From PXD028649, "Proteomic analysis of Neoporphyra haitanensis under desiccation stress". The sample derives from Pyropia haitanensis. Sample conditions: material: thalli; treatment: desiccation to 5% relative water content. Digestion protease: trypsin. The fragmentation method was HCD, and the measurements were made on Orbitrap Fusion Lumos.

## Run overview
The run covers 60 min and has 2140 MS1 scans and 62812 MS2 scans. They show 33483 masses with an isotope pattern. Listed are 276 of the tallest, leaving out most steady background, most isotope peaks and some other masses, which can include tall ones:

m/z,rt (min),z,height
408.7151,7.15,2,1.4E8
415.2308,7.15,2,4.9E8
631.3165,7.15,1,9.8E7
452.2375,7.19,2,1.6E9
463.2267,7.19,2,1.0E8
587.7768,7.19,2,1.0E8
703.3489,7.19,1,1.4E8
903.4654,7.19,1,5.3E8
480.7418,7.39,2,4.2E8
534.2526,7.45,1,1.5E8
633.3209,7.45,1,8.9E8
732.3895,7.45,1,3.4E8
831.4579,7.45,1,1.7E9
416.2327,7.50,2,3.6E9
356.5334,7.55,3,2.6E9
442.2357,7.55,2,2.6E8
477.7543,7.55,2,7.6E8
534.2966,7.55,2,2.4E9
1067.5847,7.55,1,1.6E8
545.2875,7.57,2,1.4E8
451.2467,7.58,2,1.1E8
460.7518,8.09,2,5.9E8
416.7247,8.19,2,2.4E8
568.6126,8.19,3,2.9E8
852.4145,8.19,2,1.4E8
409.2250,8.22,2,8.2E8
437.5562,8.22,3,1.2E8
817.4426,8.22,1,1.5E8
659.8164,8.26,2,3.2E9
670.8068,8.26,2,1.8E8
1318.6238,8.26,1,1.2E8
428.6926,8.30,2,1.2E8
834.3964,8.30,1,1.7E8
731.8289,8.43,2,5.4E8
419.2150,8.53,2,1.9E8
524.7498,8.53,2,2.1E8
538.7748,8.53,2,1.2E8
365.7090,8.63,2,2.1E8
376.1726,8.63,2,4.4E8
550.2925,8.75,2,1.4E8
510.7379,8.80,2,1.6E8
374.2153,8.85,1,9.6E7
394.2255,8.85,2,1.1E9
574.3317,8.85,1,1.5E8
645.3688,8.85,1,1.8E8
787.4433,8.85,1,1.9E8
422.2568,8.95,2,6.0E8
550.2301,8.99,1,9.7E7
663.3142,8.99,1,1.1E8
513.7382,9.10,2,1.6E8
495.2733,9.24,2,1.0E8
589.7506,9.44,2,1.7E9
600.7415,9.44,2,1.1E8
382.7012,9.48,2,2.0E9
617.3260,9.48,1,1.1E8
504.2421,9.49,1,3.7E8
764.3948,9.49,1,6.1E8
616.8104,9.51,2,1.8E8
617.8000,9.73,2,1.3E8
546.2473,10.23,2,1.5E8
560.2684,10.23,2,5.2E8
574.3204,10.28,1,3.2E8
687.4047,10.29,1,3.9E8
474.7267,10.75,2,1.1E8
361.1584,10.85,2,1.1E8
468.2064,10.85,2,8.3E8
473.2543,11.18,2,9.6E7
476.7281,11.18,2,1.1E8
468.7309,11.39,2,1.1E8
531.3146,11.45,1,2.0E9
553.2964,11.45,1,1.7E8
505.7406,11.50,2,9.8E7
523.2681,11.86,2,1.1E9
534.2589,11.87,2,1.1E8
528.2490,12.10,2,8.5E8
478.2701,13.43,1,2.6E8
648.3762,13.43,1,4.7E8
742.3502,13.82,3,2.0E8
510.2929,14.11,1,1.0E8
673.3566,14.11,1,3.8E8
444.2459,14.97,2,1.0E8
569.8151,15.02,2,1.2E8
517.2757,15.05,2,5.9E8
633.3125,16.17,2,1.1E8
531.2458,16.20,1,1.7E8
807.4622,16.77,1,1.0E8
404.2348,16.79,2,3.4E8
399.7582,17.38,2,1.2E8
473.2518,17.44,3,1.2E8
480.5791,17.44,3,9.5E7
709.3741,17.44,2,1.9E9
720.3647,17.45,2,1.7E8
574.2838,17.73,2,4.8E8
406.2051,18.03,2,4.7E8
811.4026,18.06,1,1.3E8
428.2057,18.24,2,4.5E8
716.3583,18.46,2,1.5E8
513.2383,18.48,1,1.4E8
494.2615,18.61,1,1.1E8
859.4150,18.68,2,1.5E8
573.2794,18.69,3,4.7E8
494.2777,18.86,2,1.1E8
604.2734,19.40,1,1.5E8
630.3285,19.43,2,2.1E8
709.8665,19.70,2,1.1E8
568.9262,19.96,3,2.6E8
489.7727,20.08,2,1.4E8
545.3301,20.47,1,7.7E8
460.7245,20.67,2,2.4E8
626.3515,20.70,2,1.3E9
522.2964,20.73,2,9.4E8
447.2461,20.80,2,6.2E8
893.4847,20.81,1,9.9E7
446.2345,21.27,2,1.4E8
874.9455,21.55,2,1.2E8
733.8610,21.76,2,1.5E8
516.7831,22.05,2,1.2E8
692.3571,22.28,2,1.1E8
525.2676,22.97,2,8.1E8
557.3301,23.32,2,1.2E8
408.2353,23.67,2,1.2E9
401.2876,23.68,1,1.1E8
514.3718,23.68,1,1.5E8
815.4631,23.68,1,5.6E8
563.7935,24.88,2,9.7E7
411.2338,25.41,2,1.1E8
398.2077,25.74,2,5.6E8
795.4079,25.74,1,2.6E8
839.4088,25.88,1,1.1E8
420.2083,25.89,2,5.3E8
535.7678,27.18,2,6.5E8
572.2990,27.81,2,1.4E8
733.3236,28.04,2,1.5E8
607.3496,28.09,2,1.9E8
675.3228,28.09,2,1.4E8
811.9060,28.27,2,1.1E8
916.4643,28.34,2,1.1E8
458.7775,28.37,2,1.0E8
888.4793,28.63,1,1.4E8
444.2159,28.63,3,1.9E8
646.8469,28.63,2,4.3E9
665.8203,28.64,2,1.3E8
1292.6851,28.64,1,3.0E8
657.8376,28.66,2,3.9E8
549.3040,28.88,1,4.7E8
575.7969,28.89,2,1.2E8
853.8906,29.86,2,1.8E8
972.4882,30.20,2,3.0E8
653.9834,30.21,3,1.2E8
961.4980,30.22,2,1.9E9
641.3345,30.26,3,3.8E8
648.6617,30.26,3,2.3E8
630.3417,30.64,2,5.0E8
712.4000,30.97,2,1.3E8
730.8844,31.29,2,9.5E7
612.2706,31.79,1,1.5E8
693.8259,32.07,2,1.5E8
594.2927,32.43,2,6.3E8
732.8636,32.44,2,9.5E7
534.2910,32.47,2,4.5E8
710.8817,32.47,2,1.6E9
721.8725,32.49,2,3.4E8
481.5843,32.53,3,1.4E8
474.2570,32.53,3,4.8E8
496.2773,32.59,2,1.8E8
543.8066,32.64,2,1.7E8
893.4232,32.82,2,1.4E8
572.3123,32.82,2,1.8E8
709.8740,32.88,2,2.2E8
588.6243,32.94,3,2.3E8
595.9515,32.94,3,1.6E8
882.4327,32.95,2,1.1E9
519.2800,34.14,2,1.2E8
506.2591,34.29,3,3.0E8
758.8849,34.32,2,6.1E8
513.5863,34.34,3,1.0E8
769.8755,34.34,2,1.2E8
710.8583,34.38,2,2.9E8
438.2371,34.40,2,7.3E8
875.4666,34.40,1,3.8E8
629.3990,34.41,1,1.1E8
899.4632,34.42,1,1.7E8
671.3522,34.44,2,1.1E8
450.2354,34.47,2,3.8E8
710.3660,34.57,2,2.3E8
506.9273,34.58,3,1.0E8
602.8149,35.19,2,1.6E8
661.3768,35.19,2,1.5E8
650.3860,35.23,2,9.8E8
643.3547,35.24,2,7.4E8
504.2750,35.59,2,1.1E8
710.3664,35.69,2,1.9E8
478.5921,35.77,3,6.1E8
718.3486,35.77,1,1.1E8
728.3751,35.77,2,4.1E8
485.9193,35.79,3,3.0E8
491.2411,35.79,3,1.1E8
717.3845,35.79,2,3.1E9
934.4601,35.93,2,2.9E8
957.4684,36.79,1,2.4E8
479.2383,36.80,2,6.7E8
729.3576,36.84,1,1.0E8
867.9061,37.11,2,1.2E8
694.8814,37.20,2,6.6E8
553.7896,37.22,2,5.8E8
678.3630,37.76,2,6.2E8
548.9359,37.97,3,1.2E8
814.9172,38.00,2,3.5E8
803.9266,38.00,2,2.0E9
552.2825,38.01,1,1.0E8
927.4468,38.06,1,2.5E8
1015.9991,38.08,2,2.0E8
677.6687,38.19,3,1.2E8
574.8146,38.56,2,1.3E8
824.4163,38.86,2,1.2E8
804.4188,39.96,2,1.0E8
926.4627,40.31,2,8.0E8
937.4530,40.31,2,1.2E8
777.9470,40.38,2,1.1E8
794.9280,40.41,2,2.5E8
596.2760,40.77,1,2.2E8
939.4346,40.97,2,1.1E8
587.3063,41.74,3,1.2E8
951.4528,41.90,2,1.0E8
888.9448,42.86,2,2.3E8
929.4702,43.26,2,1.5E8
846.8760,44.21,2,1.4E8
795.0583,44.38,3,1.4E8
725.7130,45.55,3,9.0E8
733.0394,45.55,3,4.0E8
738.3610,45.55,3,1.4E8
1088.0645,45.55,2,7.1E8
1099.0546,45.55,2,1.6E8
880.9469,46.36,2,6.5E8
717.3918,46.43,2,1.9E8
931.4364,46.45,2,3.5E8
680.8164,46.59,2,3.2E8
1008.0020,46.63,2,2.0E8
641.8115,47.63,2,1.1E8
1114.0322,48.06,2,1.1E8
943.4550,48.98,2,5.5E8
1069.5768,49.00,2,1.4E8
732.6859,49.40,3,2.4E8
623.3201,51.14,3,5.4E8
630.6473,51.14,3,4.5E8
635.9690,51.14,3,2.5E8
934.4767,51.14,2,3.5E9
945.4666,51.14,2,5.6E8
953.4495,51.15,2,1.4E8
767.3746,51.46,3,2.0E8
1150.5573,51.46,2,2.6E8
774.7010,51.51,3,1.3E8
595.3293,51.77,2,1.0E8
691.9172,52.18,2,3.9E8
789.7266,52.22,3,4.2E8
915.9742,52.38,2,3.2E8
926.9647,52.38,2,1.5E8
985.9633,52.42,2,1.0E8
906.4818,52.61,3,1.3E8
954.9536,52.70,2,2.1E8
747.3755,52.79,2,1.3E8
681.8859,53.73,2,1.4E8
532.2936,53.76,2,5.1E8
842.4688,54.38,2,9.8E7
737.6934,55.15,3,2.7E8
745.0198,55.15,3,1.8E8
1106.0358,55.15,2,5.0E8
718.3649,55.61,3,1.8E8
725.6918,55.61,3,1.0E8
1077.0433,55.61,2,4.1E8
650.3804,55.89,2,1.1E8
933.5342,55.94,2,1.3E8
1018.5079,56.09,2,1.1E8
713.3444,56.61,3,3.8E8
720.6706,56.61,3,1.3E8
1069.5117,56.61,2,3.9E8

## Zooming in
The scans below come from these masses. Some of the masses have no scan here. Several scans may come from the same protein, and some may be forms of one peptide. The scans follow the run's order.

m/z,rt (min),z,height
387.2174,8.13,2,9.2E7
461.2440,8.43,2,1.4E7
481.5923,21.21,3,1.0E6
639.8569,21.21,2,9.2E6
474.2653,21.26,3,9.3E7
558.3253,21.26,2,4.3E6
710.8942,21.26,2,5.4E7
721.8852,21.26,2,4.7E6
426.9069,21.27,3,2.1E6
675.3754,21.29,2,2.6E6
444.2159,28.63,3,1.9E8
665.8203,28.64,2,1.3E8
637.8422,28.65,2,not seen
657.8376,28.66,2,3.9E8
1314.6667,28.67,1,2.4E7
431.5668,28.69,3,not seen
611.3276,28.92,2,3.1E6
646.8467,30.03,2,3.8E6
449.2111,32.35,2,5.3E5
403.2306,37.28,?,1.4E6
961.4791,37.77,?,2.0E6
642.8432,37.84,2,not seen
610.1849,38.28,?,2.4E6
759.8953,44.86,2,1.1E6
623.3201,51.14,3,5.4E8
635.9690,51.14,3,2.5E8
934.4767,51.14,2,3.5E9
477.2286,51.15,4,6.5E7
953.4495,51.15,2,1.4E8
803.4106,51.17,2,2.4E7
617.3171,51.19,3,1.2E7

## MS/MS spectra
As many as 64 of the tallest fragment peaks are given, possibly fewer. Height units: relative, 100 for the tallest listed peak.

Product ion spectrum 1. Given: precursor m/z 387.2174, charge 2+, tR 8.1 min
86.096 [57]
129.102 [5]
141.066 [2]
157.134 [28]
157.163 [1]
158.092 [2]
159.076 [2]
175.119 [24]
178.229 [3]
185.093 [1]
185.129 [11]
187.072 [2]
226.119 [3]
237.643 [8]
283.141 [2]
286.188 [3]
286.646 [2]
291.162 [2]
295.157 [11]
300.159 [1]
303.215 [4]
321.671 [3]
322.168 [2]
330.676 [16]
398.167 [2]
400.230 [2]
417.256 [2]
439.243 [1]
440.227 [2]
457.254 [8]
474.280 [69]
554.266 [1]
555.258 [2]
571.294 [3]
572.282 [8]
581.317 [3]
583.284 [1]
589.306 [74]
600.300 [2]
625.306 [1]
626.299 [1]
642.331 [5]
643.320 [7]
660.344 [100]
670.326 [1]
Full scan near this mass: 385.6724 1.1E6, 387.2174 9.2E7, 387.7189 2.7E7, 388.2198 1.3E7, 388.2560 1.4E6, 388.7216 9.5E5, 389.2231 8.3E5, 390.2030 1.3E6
Hits:
#1 IADGNKR (confident)
Fragment matches: 86.096 imm L/I; 157.134 a2; 158.092 y1-NH3; 159.076 AD-CO internal; 175.119 y1; 185.129 b2; 187.072 AD internal; 237.643 y4++; 286.188 y2-NH3; 286.646 y5-NH3++; 295.157 y5++; 300.159 b3; 303.215 y2; 321.671 y6-H2O++; 330.676 y6++; 400.230 y3-NH3; 417.256 y3; 457.254 y4-NH3; 474.280 y4; 571.294 y5-H2O; 572.282 y5-NH3; 589.306 y5; 642.331 y6-H2O; 643.320 y6-NH3; 660.344 y6

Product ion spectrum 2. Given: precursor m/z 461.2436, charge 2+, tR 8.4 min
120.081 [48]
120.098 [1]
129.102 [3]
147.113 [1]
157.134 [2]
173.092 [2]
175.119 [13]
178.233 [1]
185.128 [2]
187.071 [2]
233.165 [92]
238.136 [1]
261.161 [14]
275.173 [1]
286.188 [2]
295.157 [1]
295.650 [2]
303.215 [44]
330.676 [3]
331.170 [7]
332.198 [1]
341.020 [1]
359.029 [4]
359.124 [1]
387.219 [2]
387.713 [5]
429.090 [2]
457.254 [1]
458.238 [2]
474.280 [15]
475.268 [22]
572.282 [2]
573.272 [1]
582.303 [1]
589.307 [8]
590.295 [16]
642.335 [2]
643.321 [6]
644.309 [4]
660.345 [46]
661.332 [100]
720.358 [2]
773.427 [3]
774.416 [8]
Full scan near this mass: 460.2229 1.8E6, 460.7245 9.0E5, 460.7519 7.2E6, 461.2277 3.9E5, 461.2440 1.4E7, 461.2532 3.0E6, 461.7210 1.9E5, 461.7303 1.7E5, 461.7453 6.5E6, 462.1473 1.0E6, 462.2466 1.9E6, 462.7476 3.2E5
Hits:
#1 FIADGN(+0.98)KR (confident)
Fragment matches: 120.081 imm F; 157.134 IA-CO internal; 175.119 y1; 185.128 IA internal; 187.071 AD internal; 233.165 a2; 238.136 y4++; 261.161 b2; 286.188 y2-NH3; 295.650 y5++; 303.215 y2; 331.170 y6++; 332.198 b3; 359.124 ADGN(+0.98) internal; 387.713 y7++; 457.254 y4-H2O; 458.238 y4-NH3; 475.268 y4; 572.282 y5-H2O; 573.272 y5-NH3; 590.295 y5; 643.321 y6-H2O; 644.309 y6-NH3; 661.332 y6; 774.416 y7

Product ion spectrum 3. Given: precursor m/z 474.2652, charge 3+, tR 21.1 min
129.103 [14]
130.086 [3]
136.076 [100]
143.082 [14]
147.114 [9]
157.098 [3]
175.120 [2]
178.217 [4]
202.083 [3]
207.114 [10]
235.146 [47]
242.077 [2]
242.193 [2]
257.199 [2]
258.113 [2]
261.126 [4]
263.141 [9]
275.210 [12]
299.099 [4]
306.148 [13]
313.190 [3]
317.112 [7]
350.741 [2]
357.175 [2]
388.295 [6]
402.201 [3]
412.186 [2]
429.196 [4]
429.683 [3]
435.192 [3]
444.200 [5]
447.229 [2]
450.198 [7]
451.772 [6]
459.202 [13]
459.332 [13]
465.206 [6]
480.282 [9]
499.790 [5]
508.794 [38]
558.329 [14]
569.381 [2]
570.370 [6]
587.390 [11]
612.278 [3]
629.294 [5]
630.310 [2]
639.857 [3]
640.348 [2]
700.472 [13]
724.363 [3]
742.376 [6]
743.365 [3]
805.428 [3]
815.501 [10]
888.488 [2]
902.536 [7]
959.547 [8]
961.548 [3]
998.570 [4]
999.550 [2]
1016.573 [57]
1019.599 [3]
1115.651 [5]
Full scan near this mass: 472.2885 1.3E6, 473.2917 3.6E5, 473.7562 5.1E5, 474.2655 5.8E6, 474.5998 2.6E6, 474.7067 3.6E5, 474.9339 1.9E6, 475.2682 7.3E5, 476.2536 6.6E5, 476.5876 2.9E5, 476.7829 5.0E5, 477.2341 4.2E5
Hits:
#1 AAYVGGSDLQALKK (confident)
Fragment matches: 129.103 y1-H2O; 130.086 y1-NH3; 136.076 imm Y; 143.082 b2; 147.114 y1; 157.098 VG internal; 202.083 GGS internal; 235.146 YV-CO internal; 257.199 y2-H2O; 263.141 YV internal; 275.210 y2; 306.148 b3; 313.190 LQA internal; 317.112 GGSD internal; 350.741 y6++; 388.295 y3; 451.772 y8++; 459.332 y4; 480.282 y9++; 499.790 y10-H2O++; 508.794 y10++; 558.329 y11++; 570.370 y5-NH3; 587.390 y5; 639.857 y12++; 700.472 y6; 815.501 y7; 902.536 y8; 959.547 y9; 998.570 y10-H2O; 999.550 y10-NH3; 1016.573 y10; 1115.651 y11

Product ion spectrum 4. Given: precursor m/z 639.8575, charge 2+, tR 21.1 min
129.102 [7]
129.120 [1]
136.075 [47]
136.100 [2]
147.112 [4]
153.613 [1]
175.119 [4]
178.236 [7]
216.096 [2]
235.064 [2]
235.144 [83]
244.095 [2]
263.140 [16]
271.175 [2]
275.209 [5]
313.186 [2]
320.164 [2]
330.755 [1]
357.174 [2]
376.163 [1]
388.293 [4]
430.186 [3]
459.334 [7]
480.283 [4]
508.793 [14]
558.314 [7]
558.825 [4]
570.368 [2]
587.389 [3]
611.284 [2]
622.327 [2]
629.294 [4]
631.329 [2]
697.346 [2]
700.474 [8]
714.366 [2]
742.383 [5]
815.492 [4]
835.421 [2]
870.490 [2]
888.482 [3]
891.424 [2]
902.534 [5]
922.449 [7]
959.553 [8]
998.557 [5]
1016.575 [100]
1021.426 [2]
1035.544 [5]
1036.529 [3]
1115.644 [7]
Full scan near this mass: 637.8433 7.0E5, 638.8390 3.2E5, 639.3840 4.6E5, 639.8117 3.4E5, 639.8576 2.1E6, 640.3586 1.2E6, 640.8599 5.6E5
Against scan 3, this peptide measures about 142.07 Da lighter. Recurring here: that scan's y5, y6, y8, y9, y9++, y10, y10++ and y11.
Hits:
#1 YVGGSDLQALKK (confident)
Fragment matches: 129.102 y1-H2O; 136.075 imm Y; 147.112 y1; 235.144 a2; 263.140 b2; 275.209 y2; 313.186 LQA internal; 320.164 b3; 388.293 y3; 459.334 y4; 480.283 y9++; 508.793 y10++; 570.368 y5-NH3; 587.389 y5; 700.474 y6; 891.424 b9; 902.534 y8; 959.553 y9; 998.557 y10-H2O; 1016.575 y10; 1115.644 y11

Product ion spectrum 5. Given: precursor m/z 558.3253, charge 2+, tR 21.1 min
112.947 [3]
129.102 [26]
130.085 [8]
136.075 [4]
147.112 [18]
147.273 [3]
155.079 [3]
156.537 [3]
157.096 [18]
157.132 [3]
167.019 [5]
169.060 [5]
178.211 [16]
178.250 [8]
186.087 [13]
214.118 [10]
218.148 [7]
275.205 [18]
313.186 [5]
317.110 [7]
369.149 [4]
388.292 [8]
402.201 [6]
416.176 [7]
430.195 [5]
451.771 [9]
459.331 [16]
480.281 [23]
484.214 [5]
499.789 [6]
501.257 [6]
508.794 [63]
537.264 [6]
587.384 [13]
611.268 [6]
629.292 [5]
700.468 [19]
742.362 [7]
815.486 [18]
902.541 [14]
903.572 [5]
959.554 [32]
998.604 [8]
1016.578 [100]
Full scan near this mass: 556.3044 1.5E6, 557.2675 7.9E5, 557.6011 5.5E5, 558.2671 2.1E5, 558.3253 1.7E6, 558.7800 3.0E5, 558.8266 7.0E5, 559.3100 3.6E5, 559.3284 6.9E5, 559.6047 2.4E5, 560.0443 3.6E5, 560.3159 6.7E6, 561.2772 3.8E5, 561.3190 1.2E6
Relative to scan 4, this peptide measures about 163.06 Da lighter. Recurring here: that scan's y4, y5, y6, y8, y9, y9++, y10 and y10++. Shifted by that mass: scan 4's b3 to 157.096 (b2 here).
Hits:
#1 VGGSDLQALKK (confident)
Fragment matches: 129.102 a2; 130.085 y1-NH3; 147.112 y1; 157.096 b2; 214.118 b3; 275.205 y2; 313.186 LQA internal; 317.110 GGSD internal; 388.292 y3; 416.176 b5; 451.771 y8++; 459.331 y4; 480.281 y9++; 499.789 y10-H2O++; 508.794 y10++; 587.384 y5; 700.468 y6; 815.486 y7; 902.541 y8; 959.554 y9; 1016.578 y10

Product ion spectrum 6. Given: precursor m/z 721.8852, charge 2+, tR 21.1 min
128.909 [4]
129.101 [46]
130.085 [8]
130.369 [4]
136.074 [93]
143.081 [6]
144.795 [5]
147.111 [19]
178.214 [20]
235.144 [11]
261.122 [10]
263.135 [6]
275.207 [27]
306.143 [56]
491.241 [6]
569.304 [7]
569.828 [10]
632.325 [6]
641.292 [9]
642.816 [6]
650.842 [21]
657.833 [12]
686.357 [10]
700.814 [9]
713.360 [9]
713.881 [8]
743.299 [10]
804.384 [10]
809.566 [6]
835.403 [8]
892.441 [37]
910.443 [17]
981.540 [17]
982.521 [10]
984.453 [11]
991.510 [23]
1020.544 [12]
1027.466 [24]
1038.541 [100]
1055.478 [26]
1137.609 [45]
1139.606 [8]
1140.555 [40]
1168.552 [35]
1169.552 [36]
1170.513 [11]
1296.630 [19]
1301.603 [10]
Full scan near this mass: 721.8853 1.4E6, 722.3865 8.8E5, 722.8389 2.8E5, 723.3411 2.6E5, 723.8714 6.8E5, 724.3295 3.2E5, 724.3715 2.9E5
Against scan 3, the neutral mass is about 21.98 Da heavier. The peaks in common include that scan's b2, b3, y1 and y2. Moved by the same mass, divided by the ion's charge: scan 3's y9 to 981.540, y10 to 1038.541, y11 to 1137.609, y12++ to 650.842.
Hits:
#1 AAYVGGSDLQALKK plus a sodium ion in place of a proton (+21.982 Da), site not determined (fairly confident)
Fragment matches: 129.101 y1-H2O; 130.085 y1-NH3; 136.074 imm Y; 143.081 b2; 147.111 y1; 235.144 YV-CO internal; 263.135 YV internal; 275.207 y2; 306.143 b3; 569.304 y11++; 650.842 y12++; 686.357 y13++; 713.360 precursor-NH3++; 743.299 b8; 981.540 y9; 984.453 b10; 1020.544 y10-H2O; 1038.541 y10; 1055.478 b11; 1137.609 y11; 1140.555 a12; 1168.552 b12; 1169.552 b12 M+1; 1296.630 b13

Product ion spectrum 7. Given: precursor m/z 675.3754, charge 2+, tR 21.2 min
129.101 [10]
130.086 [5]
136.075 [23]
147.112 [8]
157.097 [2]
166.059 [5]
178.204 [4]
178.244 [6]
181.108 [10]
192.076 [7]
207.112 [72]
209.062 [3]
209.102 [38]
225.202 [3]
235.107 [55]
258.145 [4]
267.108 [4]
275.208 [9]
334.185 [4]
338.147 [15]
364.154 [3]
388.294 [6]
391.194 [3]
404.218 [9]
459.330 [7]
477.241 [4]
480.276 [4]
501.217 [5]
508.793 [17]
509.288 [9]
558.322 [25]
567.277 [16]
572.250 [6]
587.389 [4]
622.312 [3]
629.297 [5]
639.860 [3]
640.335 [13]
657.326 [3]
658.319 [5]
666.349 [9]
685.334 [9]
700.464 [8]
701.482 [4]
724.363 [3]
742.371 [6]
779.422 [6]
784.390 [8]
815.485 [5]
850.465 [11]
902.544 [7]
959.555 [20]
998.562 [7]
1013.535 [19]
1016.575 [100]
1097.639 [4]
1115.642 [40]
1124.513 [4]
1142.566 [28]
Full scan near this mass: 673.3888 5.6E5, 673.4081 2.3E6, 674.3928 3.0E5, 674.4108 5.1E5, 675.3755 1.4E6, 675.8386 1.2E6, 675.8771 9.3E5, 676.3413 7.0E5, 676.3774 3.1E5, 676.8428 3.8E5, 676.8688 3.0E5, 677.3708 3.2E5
Compared with scan 4, this peptide measures about 71.04 Da heavier. Shared peaks include that scan's y5, y6, y8, y9, y9++, y10, y10++ and y11. Shifted by that mass: that scan's b3 to 391.194 (b4 here).
Hits:
#1 AYVGGSDLQALKK (confident)
Fragment matches: 129.101 y1-H2O; 130.086 y1-NH3; 136.075 imm Y; 147.112 y1; 157.097 VG internal; 207.112 a2; 235.107 b2; 275.208 y2; 388.294 y3; 391.194 b4; 459.330 y4; 480.276 y9++; 508.793 y10++; 558.322 y11++; 587.389 y5; 639.860 y12++; 700.464 y6; 815.485 y7; 902.544 y8; 959.555 y9; 998.562 y10-H2O; 1016.575 y10; 1097.639 y11-H2O; 1115.642 y11

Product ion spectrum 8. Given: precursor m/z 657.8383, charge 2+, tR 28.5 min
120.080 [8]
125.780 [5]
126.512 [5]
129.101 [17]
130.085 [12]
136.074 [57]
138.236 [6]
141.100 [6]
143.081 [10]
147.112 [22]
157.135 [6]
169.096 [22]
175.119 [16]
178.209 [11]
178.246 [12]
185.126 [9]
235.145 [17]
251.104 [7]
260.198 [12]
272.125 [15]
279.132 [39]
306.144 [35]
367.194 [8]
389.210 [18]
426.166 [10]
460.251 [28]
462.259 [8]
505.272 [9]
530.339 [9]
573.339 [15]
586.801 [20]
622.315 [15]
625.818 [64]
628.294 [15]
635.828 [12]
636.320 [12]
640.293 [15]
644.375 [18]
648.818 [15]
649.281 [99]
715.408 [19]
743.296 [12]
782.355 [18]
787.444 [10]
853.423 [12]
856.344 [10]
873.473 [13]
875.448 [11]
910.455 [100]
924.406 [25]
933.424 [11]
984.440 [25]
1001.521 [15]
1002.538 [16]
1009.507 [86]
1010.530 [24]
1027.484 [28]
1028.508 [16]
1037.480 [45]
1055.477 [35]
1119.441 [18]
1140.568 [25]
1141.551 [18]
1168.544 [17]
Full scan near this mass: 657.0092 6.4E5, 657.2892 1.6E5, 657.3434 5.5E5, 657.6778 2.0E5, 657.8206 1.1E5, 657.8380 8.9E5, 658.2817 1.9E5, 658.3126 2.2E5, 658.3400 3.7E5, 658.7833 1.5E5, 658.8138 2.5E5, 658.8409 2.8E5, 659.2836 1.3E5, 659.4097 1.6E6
Compared with scan 6, this peptide measures about 128.09 Da lighter. Recurring here: that scan's b2, b3, b8, b10, b11, b12 and y1. Moved by the same mass, divided by the ion's charge: scan 6's y10 to 910.455 (y9 here), y12++ to 586.801 (y11++ here), y13++ to 622.315 (y12++ here).
Hits:
#1 AAYVGGSDLQALK and a sodium ion in place of a proton (+21.982 Da), position not fixed by the fragments (fairly confident)
Fragment matches: 129.101 y1-H2O; 130.085 y1-NH3; 136.074 imm Y; 143.081 b2; 147.112 y1; 260.198 y2; 306.144 b3; 505.272 y10++; 586.801 y11++; 622.315 y12++; 743.296 b8; 853.423 y8; 910.455 y9; 984.440 b10; 1027.484 a11; 1037.480 b11-H2O; 1055.477 b11; 1140.568 a12; 1168.544 b12

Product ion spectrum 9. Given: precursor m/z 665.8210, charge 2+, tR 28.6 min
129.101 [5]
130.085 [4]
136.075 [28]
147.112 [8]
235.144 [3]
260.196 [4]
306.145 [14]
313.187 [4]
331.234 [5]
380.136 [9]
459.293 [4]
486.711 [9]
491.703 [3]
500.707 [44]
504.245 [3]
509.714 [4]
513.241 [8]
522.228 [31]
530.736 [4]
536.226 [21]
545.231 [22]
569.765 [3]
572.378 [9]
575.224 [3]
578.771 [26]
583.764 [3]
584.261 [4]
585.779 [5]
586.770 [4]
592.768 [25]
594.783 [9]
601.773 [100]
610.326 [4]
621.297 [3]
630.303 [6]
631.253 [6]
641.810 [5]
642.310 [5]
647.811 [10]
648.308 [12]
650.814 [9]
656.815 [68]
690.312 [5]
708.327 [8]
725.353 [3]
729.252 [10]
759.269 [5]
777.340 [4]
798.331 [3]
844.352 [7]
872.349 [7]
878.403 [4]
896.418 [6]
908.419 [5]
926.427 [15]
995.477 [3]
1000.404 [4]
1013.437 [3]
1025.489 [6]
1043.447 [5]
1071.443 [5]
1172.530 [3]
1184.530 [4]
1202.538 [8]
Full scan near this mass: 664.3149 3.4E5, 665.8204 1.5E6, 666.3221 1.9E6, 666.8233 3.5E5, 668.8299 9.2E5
Against scan 8, the neutral mass is about 15.97 Da heavier. The peaks in common include scan 8's b3, y1 and y2. Moved by the same mass: scan 8's b8 to 759.269, b10 to 1000.404, b11 to 1071.443, b12 to 1184.530, y9 to 926.427.
Hits:
#1 AAYVGGSDLQALK with a calcium ion in place of two protons (+37.947 Da); the site is not settled (fairly confident)
Fragment matches: 129.101 y1-H2O; 130.085 y1-NH3; 136.075 imm Y; 147.112 y1; 260.196 y2; 306.145 b3; 313.187 LQA internal; 331.234 y3; 459.293 y4; 504.245 y10-H2O++; 572.378 y5; 585.779 y11-H2O++; 594.783 y11++; 621.297 y12-H2O++; 630.303 y12++; 656.815 precursor-H2O++; 708.327 y6-NH3; 725.353 y6; 759.269 b8; 844.352 a9; 872.349 b9; 908.419 y9-H2O; 926.427 y9; 1000.404 b10; 1025.489 y10; 1043.447 a11; 1071.443 b11; 1184.530 b12

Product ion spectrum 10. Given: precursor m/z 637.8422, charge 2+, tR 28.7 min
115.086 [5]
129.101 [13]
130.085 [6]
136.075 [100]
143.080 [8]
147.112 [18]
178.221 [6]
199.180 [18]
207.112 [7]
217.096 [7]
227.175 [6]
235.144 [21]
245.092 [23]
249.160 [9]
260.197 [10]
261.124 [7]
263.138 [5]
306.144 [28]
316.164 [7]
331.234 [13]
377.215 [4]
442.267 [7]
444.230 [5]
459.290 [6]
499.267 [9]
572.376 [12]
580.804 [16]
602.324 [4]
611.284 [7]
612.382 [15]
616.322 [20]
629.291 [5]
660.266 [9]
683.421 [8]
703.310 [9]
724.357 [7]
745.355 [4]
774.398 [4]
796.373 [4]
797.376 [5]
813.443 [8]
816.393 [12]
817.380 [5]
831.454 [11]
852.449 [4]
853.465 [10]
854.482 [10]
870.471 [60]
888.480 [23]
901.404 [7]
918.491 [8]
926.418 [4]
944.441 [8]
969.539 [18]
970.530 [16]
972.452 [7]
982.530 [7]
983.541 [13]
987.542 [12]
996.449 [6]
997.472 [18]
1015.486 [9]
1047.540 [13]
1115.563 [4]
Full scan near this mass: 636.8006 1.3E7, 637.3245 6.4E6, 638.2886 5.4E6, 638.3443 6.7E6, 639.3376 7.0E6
Hits: not identified

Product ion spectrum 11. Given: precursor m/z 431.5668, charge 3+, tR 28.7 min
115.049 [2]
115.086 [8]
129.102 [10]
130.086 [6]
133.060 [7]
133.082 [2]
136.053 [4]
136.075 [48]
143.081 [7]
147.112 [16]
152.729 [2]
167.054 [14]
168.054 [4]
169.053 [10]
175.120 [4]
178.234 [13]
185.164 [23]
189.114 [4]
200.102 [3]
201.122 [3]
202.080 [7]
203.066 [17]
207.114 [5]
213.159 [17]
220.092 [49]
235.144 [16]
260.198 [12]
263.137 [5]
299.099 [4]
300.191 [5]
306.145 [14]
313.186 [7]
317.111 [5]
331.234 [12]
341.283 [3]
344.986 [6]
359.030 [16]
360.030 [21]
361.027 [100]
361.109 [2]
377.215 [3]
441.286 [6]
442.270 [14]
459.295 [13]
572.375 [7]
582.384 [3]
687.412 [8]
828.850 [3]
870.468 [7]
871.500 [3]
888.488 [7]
Compared with scan 8, this peptide measures about 21.98 Da lighter. Recurring here: that scan's b2, b3, y1 and y2. Shifted by that mass: that scan's y9 to 888.488.
Hits:
#1 AAYVGGSDLQALK (confident)
Fragment matches: 115.086 a2; 129.102 y1-H2O; 130.086 y1-NH3; 136.075 imm Y; 143.081 b2; 147.112 y1; 202.080 GGS internal; 260.198 y2; 306.145 b3; 313.186 LQA internal; 317.111 GGSD internal; 331.234 y3; 441.286 y4-H2O; 442.270 y4-NH3; 459.295 y4; 572.375 y5; 687.412 y6; 870.468 y9-H2O; 888.488 y9

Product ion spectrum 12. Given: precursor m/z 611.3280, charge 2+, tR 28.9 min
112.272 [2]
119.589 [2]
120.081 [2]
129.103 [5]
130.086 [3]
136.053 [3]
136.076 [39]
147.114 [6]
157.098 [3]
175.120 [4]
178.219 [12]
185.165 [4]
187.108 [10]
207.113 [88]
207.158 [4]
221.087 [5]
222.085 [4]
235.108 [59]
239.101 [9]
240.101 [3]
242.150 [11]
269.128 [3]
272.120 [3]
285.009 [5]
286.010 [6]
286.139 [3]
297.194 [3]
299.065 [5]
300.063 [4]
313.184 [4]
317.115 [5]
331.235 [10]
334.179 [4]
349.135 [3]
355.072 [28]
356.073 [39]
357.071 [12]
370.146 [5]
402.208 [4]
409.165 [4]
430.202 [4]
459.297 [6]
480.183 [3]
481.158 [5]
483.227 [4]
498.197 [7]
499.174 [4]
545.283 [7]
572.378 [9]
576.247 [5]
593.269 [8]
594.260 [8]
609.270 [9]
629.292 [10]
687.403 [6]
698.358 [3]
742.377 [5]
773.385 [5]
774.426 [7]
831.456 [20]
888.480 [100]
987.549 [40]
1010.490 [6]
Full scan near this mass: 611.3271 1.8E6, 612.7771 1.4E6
Compared with scan 11, this peptide measures about 71.04 Da lighter. Shared peaks include that scan's y1, y3, y4, y5, y6 and y9. Shifted by that mass: scan 11's b3 to 235.108 (b2 here).
Hits:
#1 AYVGGSDLQALK (confident)
Fragment matches: 129.103 y1-H2O; 130.086 y1-NH3; 136.076 imm Y; 147.114 y1; 157.098 VG internal; 207.113 a2; 235.108 b2; 242.150 LQ internal; 331.235 y3; 334.179 b3; 459.297 y4; 572.378 y5; 687.403 y6; 831.456 y8; 888.480 y9; 987.549 y10

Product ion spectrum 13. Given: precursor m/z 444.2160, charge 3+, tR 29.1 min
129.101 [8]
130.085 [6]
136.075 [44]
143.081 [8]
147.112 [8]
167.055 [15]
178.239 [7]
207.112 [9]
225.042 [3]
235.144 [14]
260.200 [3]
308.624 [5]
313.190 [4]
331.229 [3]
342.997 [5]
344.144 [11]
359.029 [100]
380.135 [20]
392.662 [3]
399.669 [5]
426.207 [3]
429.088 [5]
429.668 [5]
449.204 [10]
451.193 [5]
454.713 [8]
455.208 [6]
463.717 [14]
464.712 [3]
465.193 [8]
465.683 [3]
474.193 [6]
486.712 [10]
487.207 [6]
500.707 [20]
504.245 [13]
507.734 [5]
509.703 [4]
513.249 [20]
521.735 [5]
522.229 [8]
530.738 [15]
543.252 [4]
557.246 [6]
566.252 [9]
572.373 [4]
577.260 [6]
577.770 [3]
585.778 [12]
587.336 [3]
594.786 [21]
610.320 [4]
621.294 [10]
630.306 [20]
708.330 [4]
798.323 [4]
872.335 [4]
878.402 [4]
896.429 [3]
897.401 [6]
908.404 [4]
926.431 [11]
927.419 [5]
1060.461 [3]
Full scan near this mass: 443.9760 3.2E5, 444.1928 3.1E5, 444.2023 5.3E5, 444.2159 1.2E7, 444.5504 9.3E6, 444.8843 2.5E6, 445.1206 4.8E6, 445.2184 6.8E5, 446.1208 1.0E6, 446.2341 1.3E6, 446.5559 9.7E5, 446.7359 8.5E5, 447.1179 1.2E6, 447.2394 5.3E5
Same neutral mass as scan 9, in a different charge state and at about the same time. Shared peaks include scan 9's b9, y1, y2, y3, y5, y9, y11++ and y12++.
Hits:
#1 AAYVGGSDLQALK and a calcium ion in place of two protons (+37.947 Da), position not fixed by the fragments (fairly confident)
Fragment matches: 129.101 y1-H2O; 130.085 y1-NH3; 136.075 imm Y; 143.081 b2; 147.112 y1; 260.200 y2; 331.229 y3; 426.207 y8-H2O++; 454.713 y9-H2O++; 455.208 y9-NH3++; 463.717 y9++; 504.245 y10-H2O++; 513.249 y10++; 572.373 y5; 585.778 y11-H2O++; 594.786 y11++; 621.294 y12-H2O++; 630.306 y12++; 708.330 y6-NH3; 872.335 b9; 908.404 y9-H2O; 926.431 y9

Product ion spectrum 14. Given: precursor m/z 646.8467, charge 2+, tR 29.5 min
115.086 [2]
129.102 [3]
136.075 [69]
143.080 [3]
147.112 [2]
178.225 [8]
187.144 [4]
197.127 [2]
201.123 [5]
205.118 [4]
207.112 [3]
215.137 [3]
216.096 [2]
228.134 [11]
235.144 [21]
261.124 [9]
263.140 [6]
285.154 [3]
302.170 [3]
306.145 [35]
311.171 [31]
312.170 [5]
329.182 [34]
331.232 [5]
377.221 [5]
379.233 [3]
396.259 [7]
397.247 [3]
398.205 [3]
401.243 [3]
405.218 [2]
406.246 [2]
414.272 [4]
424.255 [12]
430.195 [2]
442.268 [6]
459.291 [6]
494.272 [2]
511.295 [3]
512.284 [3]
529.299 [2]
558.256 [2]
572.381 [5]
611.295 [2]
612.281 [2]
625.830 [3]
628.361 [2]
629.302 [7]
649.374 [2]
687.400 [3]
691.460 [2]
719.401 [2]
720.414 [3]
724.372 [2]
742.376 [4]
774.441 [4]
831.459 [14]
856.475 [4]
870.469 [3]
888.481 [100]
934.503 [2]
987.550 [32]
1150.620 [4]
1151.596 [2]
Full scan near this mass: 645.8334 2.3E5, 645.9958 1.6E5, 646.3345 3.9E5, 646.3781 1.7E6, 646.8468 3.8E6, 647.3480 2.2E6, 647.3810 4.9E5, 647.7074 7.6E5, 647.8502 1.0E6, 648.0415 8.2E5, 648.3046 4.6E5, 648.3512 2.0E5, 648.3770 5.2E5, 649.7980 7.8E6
Same neutral mass as scan 11, in a different charge state. Recurring here: that scan's b2, b3, y1, y3, y4, y5, y6 and y9.
Hits:
#1 AAYVGGSDLQALK (confident)
Fragment matches: 115.086 a2; 129.102 y1-H2O; 136.075 imm Y; 143.080 b2; 147.112 y1; 235.144 YV-CO internal; 263.140 YV internal; 306.145 b3; 331.232 y3; 377.221 a4; 405.218 b4; 442.268 y4-NH3; 459.291 y4; 494.272 y10++; 572.381 y5; 687.400 y6; 774.441 y7; 831.459 y8; 870.469 y9-H2O; 888.481 y9; 987.550 y10; 1150.620 y11

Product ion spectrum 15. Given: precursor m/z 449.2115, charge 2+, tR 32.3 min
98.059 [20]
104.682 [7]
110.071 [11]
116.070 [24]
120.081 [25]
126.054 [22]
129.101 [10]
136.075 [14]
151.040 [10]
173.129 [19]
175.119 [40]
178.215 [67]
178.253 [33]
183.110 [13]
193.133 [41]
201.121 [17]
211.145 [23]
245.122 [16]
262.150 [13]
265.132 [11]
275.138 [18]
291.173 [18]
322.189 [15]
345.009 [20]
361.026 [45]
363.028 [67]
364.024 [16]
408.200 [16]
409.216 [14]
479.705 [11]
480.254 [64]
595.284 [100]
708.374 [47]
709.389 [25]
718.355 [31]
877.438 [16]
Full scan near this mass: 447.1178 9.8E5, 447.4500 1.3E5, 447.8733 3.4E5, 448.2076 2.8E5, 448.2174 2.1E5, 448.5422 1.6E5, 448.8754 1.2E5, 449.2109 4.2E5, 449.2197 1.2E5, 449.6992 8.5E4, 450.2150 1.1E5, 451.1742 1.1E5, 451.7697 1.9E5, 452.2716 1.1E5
Hits:
#1 (+42.01)-M(+15.99)LDAFSR (confident)
Fragment matches: 120.081 imm F; 175.119 y1; 245.122 y2-NH3; 262.150 y2; 275.138 a2; 409.216 y3; 480.254 y4; 595.284 y5; 708.374 y6

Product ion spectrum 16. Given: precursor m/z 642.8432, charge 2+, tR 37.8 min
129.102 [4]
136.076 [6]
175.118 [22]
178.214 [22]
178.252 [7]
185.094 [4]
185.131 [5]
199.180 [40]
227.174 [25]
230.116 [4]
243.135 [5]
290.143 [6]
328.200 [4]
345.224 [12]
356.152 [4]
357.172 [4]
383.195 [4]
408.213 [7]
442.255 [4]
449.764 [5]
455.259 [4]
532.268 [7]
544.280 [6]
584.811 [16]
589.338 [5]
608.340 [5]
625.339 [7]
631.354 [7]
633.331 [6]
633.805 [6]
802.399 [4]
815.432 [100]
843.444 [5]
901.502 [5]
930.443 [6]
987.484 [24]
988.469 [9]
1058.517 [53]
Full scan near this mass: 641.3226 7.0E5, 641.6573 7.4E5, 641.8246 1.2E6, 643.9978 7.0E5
Hits:
#1 LLAGDPSVLEDR (confident)
Fragment matches: 175.118 y1; 199.180 a2; 227.174 b2; 290.143 y2; 357.172 LAGD internal; 408.213 y7++; 532.268 y4; 815.432 y7; 930.443 y8; 987.484 y9; 1058.517 y10

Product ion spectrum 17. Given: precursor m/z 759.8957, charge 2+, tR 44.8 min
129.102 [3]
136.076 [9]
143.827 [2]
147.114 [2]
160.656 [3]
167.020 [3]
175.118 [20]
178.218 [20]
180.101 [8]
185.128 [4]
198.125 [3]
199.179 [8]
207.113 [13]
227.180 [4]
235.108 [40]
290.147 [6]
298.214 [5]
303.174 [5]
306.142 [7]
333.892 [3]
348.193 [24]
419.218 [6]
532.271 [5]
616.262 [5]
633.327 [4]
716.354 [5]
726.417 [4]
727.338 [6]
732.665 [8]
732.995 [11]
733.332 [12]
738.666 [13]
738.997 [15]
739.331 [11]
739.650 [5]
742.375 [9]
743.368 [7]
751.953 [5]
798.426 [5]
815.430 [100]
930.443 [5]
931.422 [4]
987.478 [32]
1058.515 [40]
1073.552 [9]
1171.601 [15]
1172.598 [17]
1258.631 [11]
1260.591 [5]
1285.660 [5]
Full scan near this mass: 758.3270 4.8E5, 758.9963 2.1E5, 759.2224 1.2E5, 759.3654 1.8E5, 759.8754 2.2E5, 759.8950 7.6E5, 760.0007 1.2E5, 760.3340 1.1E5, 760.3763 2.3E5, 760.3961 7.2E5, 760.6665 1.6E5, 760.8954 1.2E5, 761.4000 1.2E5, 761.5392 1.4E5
Against scan 16, the neutral mass is about 234.11 Da heavier. Shared peaks include that scan's y1, y2, y4, y7, y9 and y10.
Hits:
#1 YALLAGDPSVLEDR (confident)
Fragment matches: 136.076 imm Y; 175.118 y1; 185.128 AL internal; 207.113 a2; 235.108 b2; 290.147 y2; 298.214 ALL internal; 348.193 b3; 532.271 y4; 815.430 y7; 987.478 y9; 1058.515 y10; 1171.601 y11; 1172.598 y11 M+1

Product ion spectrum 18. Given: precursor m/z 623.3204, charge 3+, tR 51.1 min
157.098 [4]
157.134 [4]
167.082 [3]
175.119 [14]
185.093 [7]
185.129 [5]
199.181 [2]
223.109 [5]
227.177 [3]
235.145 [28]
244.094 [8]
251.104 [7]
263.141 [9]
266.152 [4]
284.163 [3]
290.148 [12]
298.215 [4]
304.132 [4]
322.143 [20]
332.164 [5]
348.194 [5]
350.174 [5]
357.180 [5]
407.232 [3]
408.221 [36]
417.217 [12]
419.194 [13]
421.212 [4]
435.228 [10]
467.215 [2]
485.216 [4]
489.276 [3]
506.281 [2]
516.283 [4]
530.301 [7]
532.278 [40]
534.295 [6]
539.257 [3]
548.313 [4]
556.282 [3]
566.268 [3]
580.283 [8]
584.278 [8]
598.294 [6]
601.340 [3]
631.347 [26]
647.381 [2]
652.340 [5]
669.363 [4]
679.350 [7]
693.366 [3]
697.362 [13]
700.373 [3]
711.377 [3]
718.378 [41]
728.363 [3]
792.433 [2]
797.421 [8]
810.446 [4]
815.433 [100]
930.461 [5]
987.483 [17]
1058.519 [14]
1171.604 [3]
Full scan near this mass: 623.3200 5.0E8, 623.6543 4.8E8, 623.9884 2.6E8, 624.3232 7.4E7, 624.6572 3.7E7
Relative to scan 17, this peptide measures about 349.16 Da heavier. The peaks in common include that scan's y1, y2, y4, y7, y9, y10 and y11. Shifted by that mass: that scan's b2 to 584.278 (b5 here), b3 to 697.362 (b6 here).
Hits:
#1 YVSYALLAGDPSVLEDR (confident)
Fragment matches: 157.098 PS-CO internal; 157.134 AL-CO internal; 167.082 PS-H2O internal; 175.119 y1; 185.093 PS internal; 185.129 AL internal; 199.181 LL-CO internal; 223.109 SY-CO internal; 227.177 LL internal; 235.145 a2; 244.094 AGD internal; 251.104 SY internal; 263.141 b2; 266.152 PSV-H2O internal; 284.163 PSV internal; 290.148 y2; 298.215 ALL internal; 304.132 SYA-H2O internal; 322.143 SYA internal; 332.164 b3-H2O; 348.194 YAL internal; 350.174 b3; 357.180 LAGD internal; 408.221 y7++; 419.194 y3; 421.212 VSYA internal; 435.228 SYAL internal; 532.278 y4; 556.282 a5; 566.268 b5-H2O; 584.278 b5; 631.347 y5; 669.363 y13-H2O++; 679.350 b6-H2O; 697.362 b6; 700.373 y6-H2O; 718.378 y6; 792.433 b7-H2O; 797.421 y7-H2O; 810.446 b7; 815.433 y7; 930.461 y8; 987.483 y9; 1058.519 y10; 1171.604 y11

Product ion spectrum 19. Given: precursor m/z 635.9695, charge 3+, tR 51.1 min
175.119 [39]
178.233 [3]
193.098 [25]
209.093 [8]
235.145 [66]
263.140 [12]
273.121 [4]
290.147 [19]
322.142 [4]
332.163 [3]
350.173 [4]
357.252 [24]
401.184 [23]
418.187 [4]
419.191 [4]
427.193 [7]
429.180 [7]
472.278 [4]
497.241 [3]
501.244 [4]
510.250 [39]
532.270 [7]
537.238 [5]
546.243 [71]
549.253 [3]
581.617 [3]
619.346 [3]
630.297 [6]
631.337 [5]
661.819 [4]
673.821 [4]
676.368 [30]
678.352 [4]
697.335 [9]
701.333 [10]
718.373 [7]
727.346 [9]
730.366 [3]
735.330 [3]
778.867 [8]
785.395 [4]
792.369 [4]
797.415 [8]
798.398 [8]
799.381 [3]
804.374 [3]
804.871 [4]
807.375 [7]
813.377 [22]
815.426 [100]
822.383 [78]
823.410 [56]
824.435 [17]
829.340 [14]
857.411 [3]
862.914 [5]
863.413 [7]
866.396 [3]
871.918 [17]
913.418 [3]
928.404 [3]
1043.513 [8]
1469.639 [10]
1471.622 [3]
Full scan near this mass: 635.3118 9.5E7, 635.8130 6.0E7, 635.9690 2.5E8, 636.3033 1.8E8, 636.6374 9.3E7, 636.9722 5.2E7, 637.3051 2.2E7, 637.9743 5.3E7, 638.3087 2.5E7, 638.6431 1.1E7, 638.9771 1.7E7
Relative to scan 18, this peptide measures about 37.95 Da heavier. Recurring here: that scan's b3, y1, y2, y3, y4, y5, y6 and y7.
Hits:
#1 YVSYALLAGDPSVLEDR with a calcium ion in place of two protons (+37.947 Da) (unlocalised) (fairly confident)
Fragment matches: 175.119 y1; 235.145 a2; 263.140 b2; 273.121 y2-NH3; 290.147 y2; 322.142 SYA internal; 332.163 b3-H2O; 350.173 b3; 401.184 y3-H2O; 419.191 y3; 532.270 y4; 581.617 y16+++; 630.297 precursor-NH3+++; 631.337 y5; 661.819 y12++; 697.335 y13++; 718.373 y6; 778.867 y14++; 797.415 y7-H2O; 798.398 y7-NH3; 813.377 y15-H2O++; 815.426 y7; 822.383 y15++; 862.914 y16-H2O++; 863.413 y16-NH3++; 871.918 y16++

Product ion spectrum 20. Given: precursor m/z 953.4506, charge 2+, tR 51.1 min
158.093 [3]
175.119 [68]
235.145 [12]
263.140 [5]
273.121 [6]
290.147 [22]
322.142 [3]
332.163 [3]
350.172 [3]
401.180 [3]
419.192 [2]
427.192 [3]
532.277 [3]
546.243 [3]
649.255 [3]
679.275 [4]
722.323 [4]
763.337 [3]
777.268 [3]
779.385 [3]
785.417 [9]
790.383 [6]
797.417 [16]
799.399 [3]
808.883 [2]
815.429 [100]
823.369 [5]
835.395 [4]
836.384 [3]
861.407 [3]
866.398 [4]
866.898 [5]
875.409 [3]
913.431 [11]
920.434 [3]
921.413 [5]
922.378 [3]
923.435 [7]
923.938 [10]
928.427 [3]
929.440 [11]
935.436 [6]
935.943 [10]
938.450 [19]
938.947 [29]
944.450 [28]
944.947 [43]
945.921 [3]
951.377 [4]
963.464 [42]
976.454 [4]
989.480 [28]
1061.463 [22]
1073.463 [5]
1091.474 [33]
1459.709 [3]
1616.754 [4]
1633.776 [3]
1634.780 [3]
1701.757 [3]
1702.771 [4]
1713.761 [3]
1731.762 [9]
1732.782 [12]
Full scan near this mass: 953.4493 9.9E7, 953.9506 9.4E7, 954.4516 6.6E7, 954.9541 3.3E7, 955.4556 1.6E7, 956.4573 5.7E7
Hits:
#1 YVSYALLAGDPSVLEDR with a calcium ion in place of two protons (+37.947 Da) (unlocalised) (tentative)
Fragment matches: 158.093 y1-NH3; 175.119 y1; 235.145 a2; 263.140 b2; 273.121 y2-NH3; 290.147 y2; 322.142 SYA internal; 332.163 b3-H2O; 350.172 b3; 401.180 y3-H2O; 419.192 y3; 532.277 y4; 797.417 y7-H2O; 815.429 y7; 944.450 precursor-H2O++; 944.947 precursor-NH3++; 951.377 y8-NH3; 1073.463 b10-H2O; 1091.474 b10; 1616.754 b15; 1713.761 b16-H2O; 1731.762 b16

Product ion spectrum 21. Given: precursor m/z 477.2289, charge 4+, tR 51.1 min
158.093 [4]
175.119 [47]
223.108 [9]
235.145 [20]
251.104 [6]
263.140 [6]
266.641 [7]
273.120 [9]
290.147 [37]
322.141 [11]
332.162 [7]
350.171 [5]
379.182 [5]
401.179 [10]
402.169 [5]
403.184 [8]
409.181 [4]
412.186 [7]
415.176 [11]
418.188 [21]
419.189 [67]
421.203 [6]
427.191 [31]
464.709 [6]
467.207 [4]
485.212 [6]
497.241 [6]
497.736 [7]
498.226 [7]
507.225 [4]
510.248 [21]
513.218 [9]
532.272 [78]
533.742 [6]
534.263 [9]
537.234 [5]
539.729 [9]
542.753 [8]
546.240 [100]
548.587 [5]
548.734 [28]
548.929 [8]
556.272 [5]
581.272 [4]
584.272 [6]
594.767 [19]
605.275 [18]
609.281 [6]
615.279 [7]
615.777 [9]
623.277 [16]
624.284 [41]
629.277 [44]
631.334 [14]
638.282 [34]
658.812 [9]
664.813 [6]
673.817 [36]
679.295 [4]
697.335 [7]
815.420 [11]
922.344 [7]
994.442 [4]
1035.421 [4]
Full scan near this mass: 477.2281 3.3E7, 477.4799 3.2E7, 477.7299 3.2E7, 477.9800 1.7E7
Same neutral mass as scan 19, at another charge and at about the same time. Recurring here: that scan's b3, y1, y2, y3, y4, y5, y7 and y13++.
Hits:
#1 YVSYALLAGDPSVLEDR with a calcium ion in place of two protons (+37.947 Da); the site is not settled (fairly confident)
Fragment matches: 158.093 y1-NH3; 175.119 y1; 223.108 SY-CO internal; 235.145 a2; 251.104 SY internal; 263.140 b2; 266.641 y4++; 273.120 y2-NH3; 290.147 y2; 322.141 SYA internal; 332.162 b3-H2O; 350.171 b3; 401.179 y3-H2O; 419.189 y3; 513.218 y9++; 532.272 y4; 539.729 y10-H2O++; 548.734 y10++; 584.272 b5; 605.275 y11++; 631.334 y5; 697.335 y13++; 815.420 y7

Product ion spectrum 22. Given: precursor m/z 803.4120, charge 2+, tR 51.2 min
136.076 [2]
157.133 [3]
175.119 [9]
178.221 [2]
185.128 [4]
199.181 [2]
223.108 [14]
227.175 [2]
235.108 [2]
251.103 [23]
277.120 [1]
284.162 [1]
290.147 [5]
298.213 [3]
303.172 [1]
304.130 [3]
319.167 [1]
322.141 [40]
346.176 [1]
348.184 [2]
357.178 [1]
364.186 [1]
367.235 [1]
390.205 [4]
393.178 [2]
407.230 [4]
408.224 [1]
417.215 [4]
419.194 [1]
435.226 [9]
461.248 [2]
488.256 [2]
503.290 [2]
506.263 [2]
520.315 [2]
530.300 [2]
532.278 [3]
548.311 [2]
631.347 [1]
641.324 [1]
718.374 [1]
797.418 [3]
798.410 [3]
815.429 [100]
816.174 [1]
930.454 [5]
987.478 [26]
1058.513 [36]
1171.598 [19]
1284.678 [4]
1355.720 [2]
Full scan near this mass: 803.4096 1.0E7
Compared with scan 17, this peptide measures about 87.03 Da heavier. Shared peaks include scan 17's y1, y2, y4, y7, y9, y10 and y11. Moved by the same mass: scan 17's b2 to 322.141 (b3 here), b3 to 435.226 (b4 here).
Hits:
#1 SYALLAGDPSVLEDR (confident)
Fragment matches: 136.076 imm Y; 157.133 AL-CO internal; 175.119 y1; 185.128 AL internal; 199.181 LL-CO internal; 223.108 a2; 227.175 LL internal; 235.108 YA internal; 251.103 b2; 284.162 PSV internal; 290.147 y2; 298.213 ALL internal; 304.130 b3-H2O; 322.141 b3; 357.178 LAGD internal; 407.230 a4; 417.215 b4-H2O; 419.194 y3; 435.226 b4; 520.315 a5; 530.300 b5-H2O; 532.278 y4; 548.311 b5; 631.347 y5; 718.374 y6; 797.418 y7-H2O; 798.410 y7-NH3; 815.429 y7; 930.454 y8; 987.478 y9; 1058.513 y10; 1171.598 y11; 1284.678 y12; 1355.720 y13

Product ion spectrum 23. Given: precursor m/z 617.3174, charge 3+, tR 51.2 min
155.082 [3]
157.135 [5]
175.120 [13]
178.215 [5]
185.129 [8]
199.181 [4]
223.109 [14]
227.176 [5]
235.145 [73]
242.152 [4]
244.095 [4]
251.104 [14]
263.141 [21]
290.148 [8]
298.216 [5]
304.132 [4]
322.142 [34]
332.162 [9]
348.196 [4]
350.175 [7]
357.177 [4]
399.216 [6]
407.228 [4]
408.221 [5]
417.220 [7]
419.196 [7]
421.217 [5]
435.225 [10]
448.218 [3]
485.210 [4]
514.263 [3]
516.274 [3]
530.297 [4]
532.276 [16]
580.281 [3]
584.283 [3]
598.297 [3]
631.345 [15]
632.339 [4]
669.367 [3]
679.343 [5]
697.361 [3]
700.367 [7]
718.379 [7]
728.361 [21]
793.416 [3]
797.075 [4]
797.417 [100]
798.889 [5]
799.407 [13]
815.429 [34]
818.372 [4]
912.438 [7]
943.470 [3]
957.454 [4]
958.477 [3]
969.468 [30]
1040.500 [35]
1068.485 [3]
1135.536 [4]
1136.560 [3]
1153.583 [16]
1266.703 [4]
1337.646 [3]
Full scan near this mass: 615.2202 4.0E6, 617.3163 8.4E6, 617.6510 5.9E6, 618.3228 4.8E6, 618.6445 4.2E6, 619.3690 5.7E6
Hits: unassigned

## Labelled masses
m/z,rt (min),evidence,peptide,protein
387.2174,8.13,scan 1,IADGNKR,cpeB
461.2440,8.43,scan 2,FIADGN(+0.98)KR,cpeB
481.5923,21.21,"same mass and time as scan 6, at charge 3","AAYVGGSDLQALKK, carrying a sodium ion in place of a proton (+21.982 Da) at an undetermined site",cpeB
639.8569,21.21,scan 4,YVGGSDLQALKK,cpeB
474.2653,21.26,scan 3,AAYVGGSDLQALKK,cpeB
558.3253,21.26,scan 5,VGGSDLQALKK,cpeB
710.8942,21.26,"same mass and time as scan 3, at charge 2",AAYVGGSDLQALKK,cpeB
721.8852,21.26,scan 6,"AAYVGGSDLQALKK plus a sodium ion in place of a proton (+21.982 Da), site not determined",cpeB
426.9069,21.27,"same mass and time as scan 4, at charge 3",YVGGSDLQALKK,cpeB
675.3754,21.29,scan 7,AYVGGSDLQALKK,cpeB
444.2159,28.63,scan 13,"AAYVGGSDLQALK plus a calcium ion in place of two protons (+37.947 Da), site not determined",cpeB
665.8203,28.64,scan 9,AAYVGGSDLQALK with a calcium ion in place of two protons (+37.947 Da) (unlocalised),cpeB
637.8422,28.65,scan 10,unassigned,-
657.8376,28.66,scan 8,"AAYVGGSDLQALK and a sodium ion in place of a proton (+21.982 Da), position not fixed by the fragments",cpeB
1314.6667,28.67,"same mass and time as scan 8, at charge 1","AAYVGGSDLQALK and a sodium ion in place of a proton (+21.982 Da), position not fixed by the fragments",cpeB
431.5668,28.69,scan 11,AAYVGGSDLQALK,cpeB
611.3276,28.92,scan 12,AYVGGSDLQALK,cpeB
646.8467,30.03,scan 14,AAYVGGSDLQALK,cpeB
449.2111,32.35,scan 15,(+42.01)-M(+15.99)LDAFSR,cpeB
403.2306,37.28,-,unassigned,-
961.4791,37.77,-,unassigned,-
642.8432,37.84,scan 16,LLAGDPSVLEDR,cpeB
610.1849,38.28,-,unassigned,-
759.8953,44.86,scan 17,YALLAGDPSVLEDR,cpeB
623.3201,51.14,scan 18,YVSYALLAGDPSVLEDR,cpeB
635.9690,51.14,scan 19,YVSYALLAGDPSVLEDR with a calcium ion in place of two protons (+37.947 Da) (unlocalised),cpeB
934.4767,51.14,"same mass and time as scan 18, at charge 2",YVSYALLAGDPSVLEDR,cpeB
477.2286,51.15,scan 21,"YVSYALLAGDPSVLEDR plus a calcium ion in place of two protons (+37.947 Da), site not determined",cpeB
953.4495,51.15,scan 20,"YVSYALLAGDPSVLEDR plus a calcium ion in place of two protons (+37.947 Da), site not determined (only a guess)","cpeB, if the peptide is right"
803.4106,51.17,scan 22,SYALLAGDPSVLEDR,cpeB
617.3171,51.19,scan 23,unassigned,-

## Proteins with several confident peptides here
- Scans 1, 2, 3, 4, 5, 6, 7, 8, 9, 11, 12, 13, 14, 15, 16, 17, 18, 19, 21 and 22: 13 peptides of R-phycoerythrin beta chain (cpeB, Q0ZHI8, Pyropia haitanensis). These scans cover residues 1-7, 16-37 and 92-108 of its 177 residues. Scan 20 may belong here too.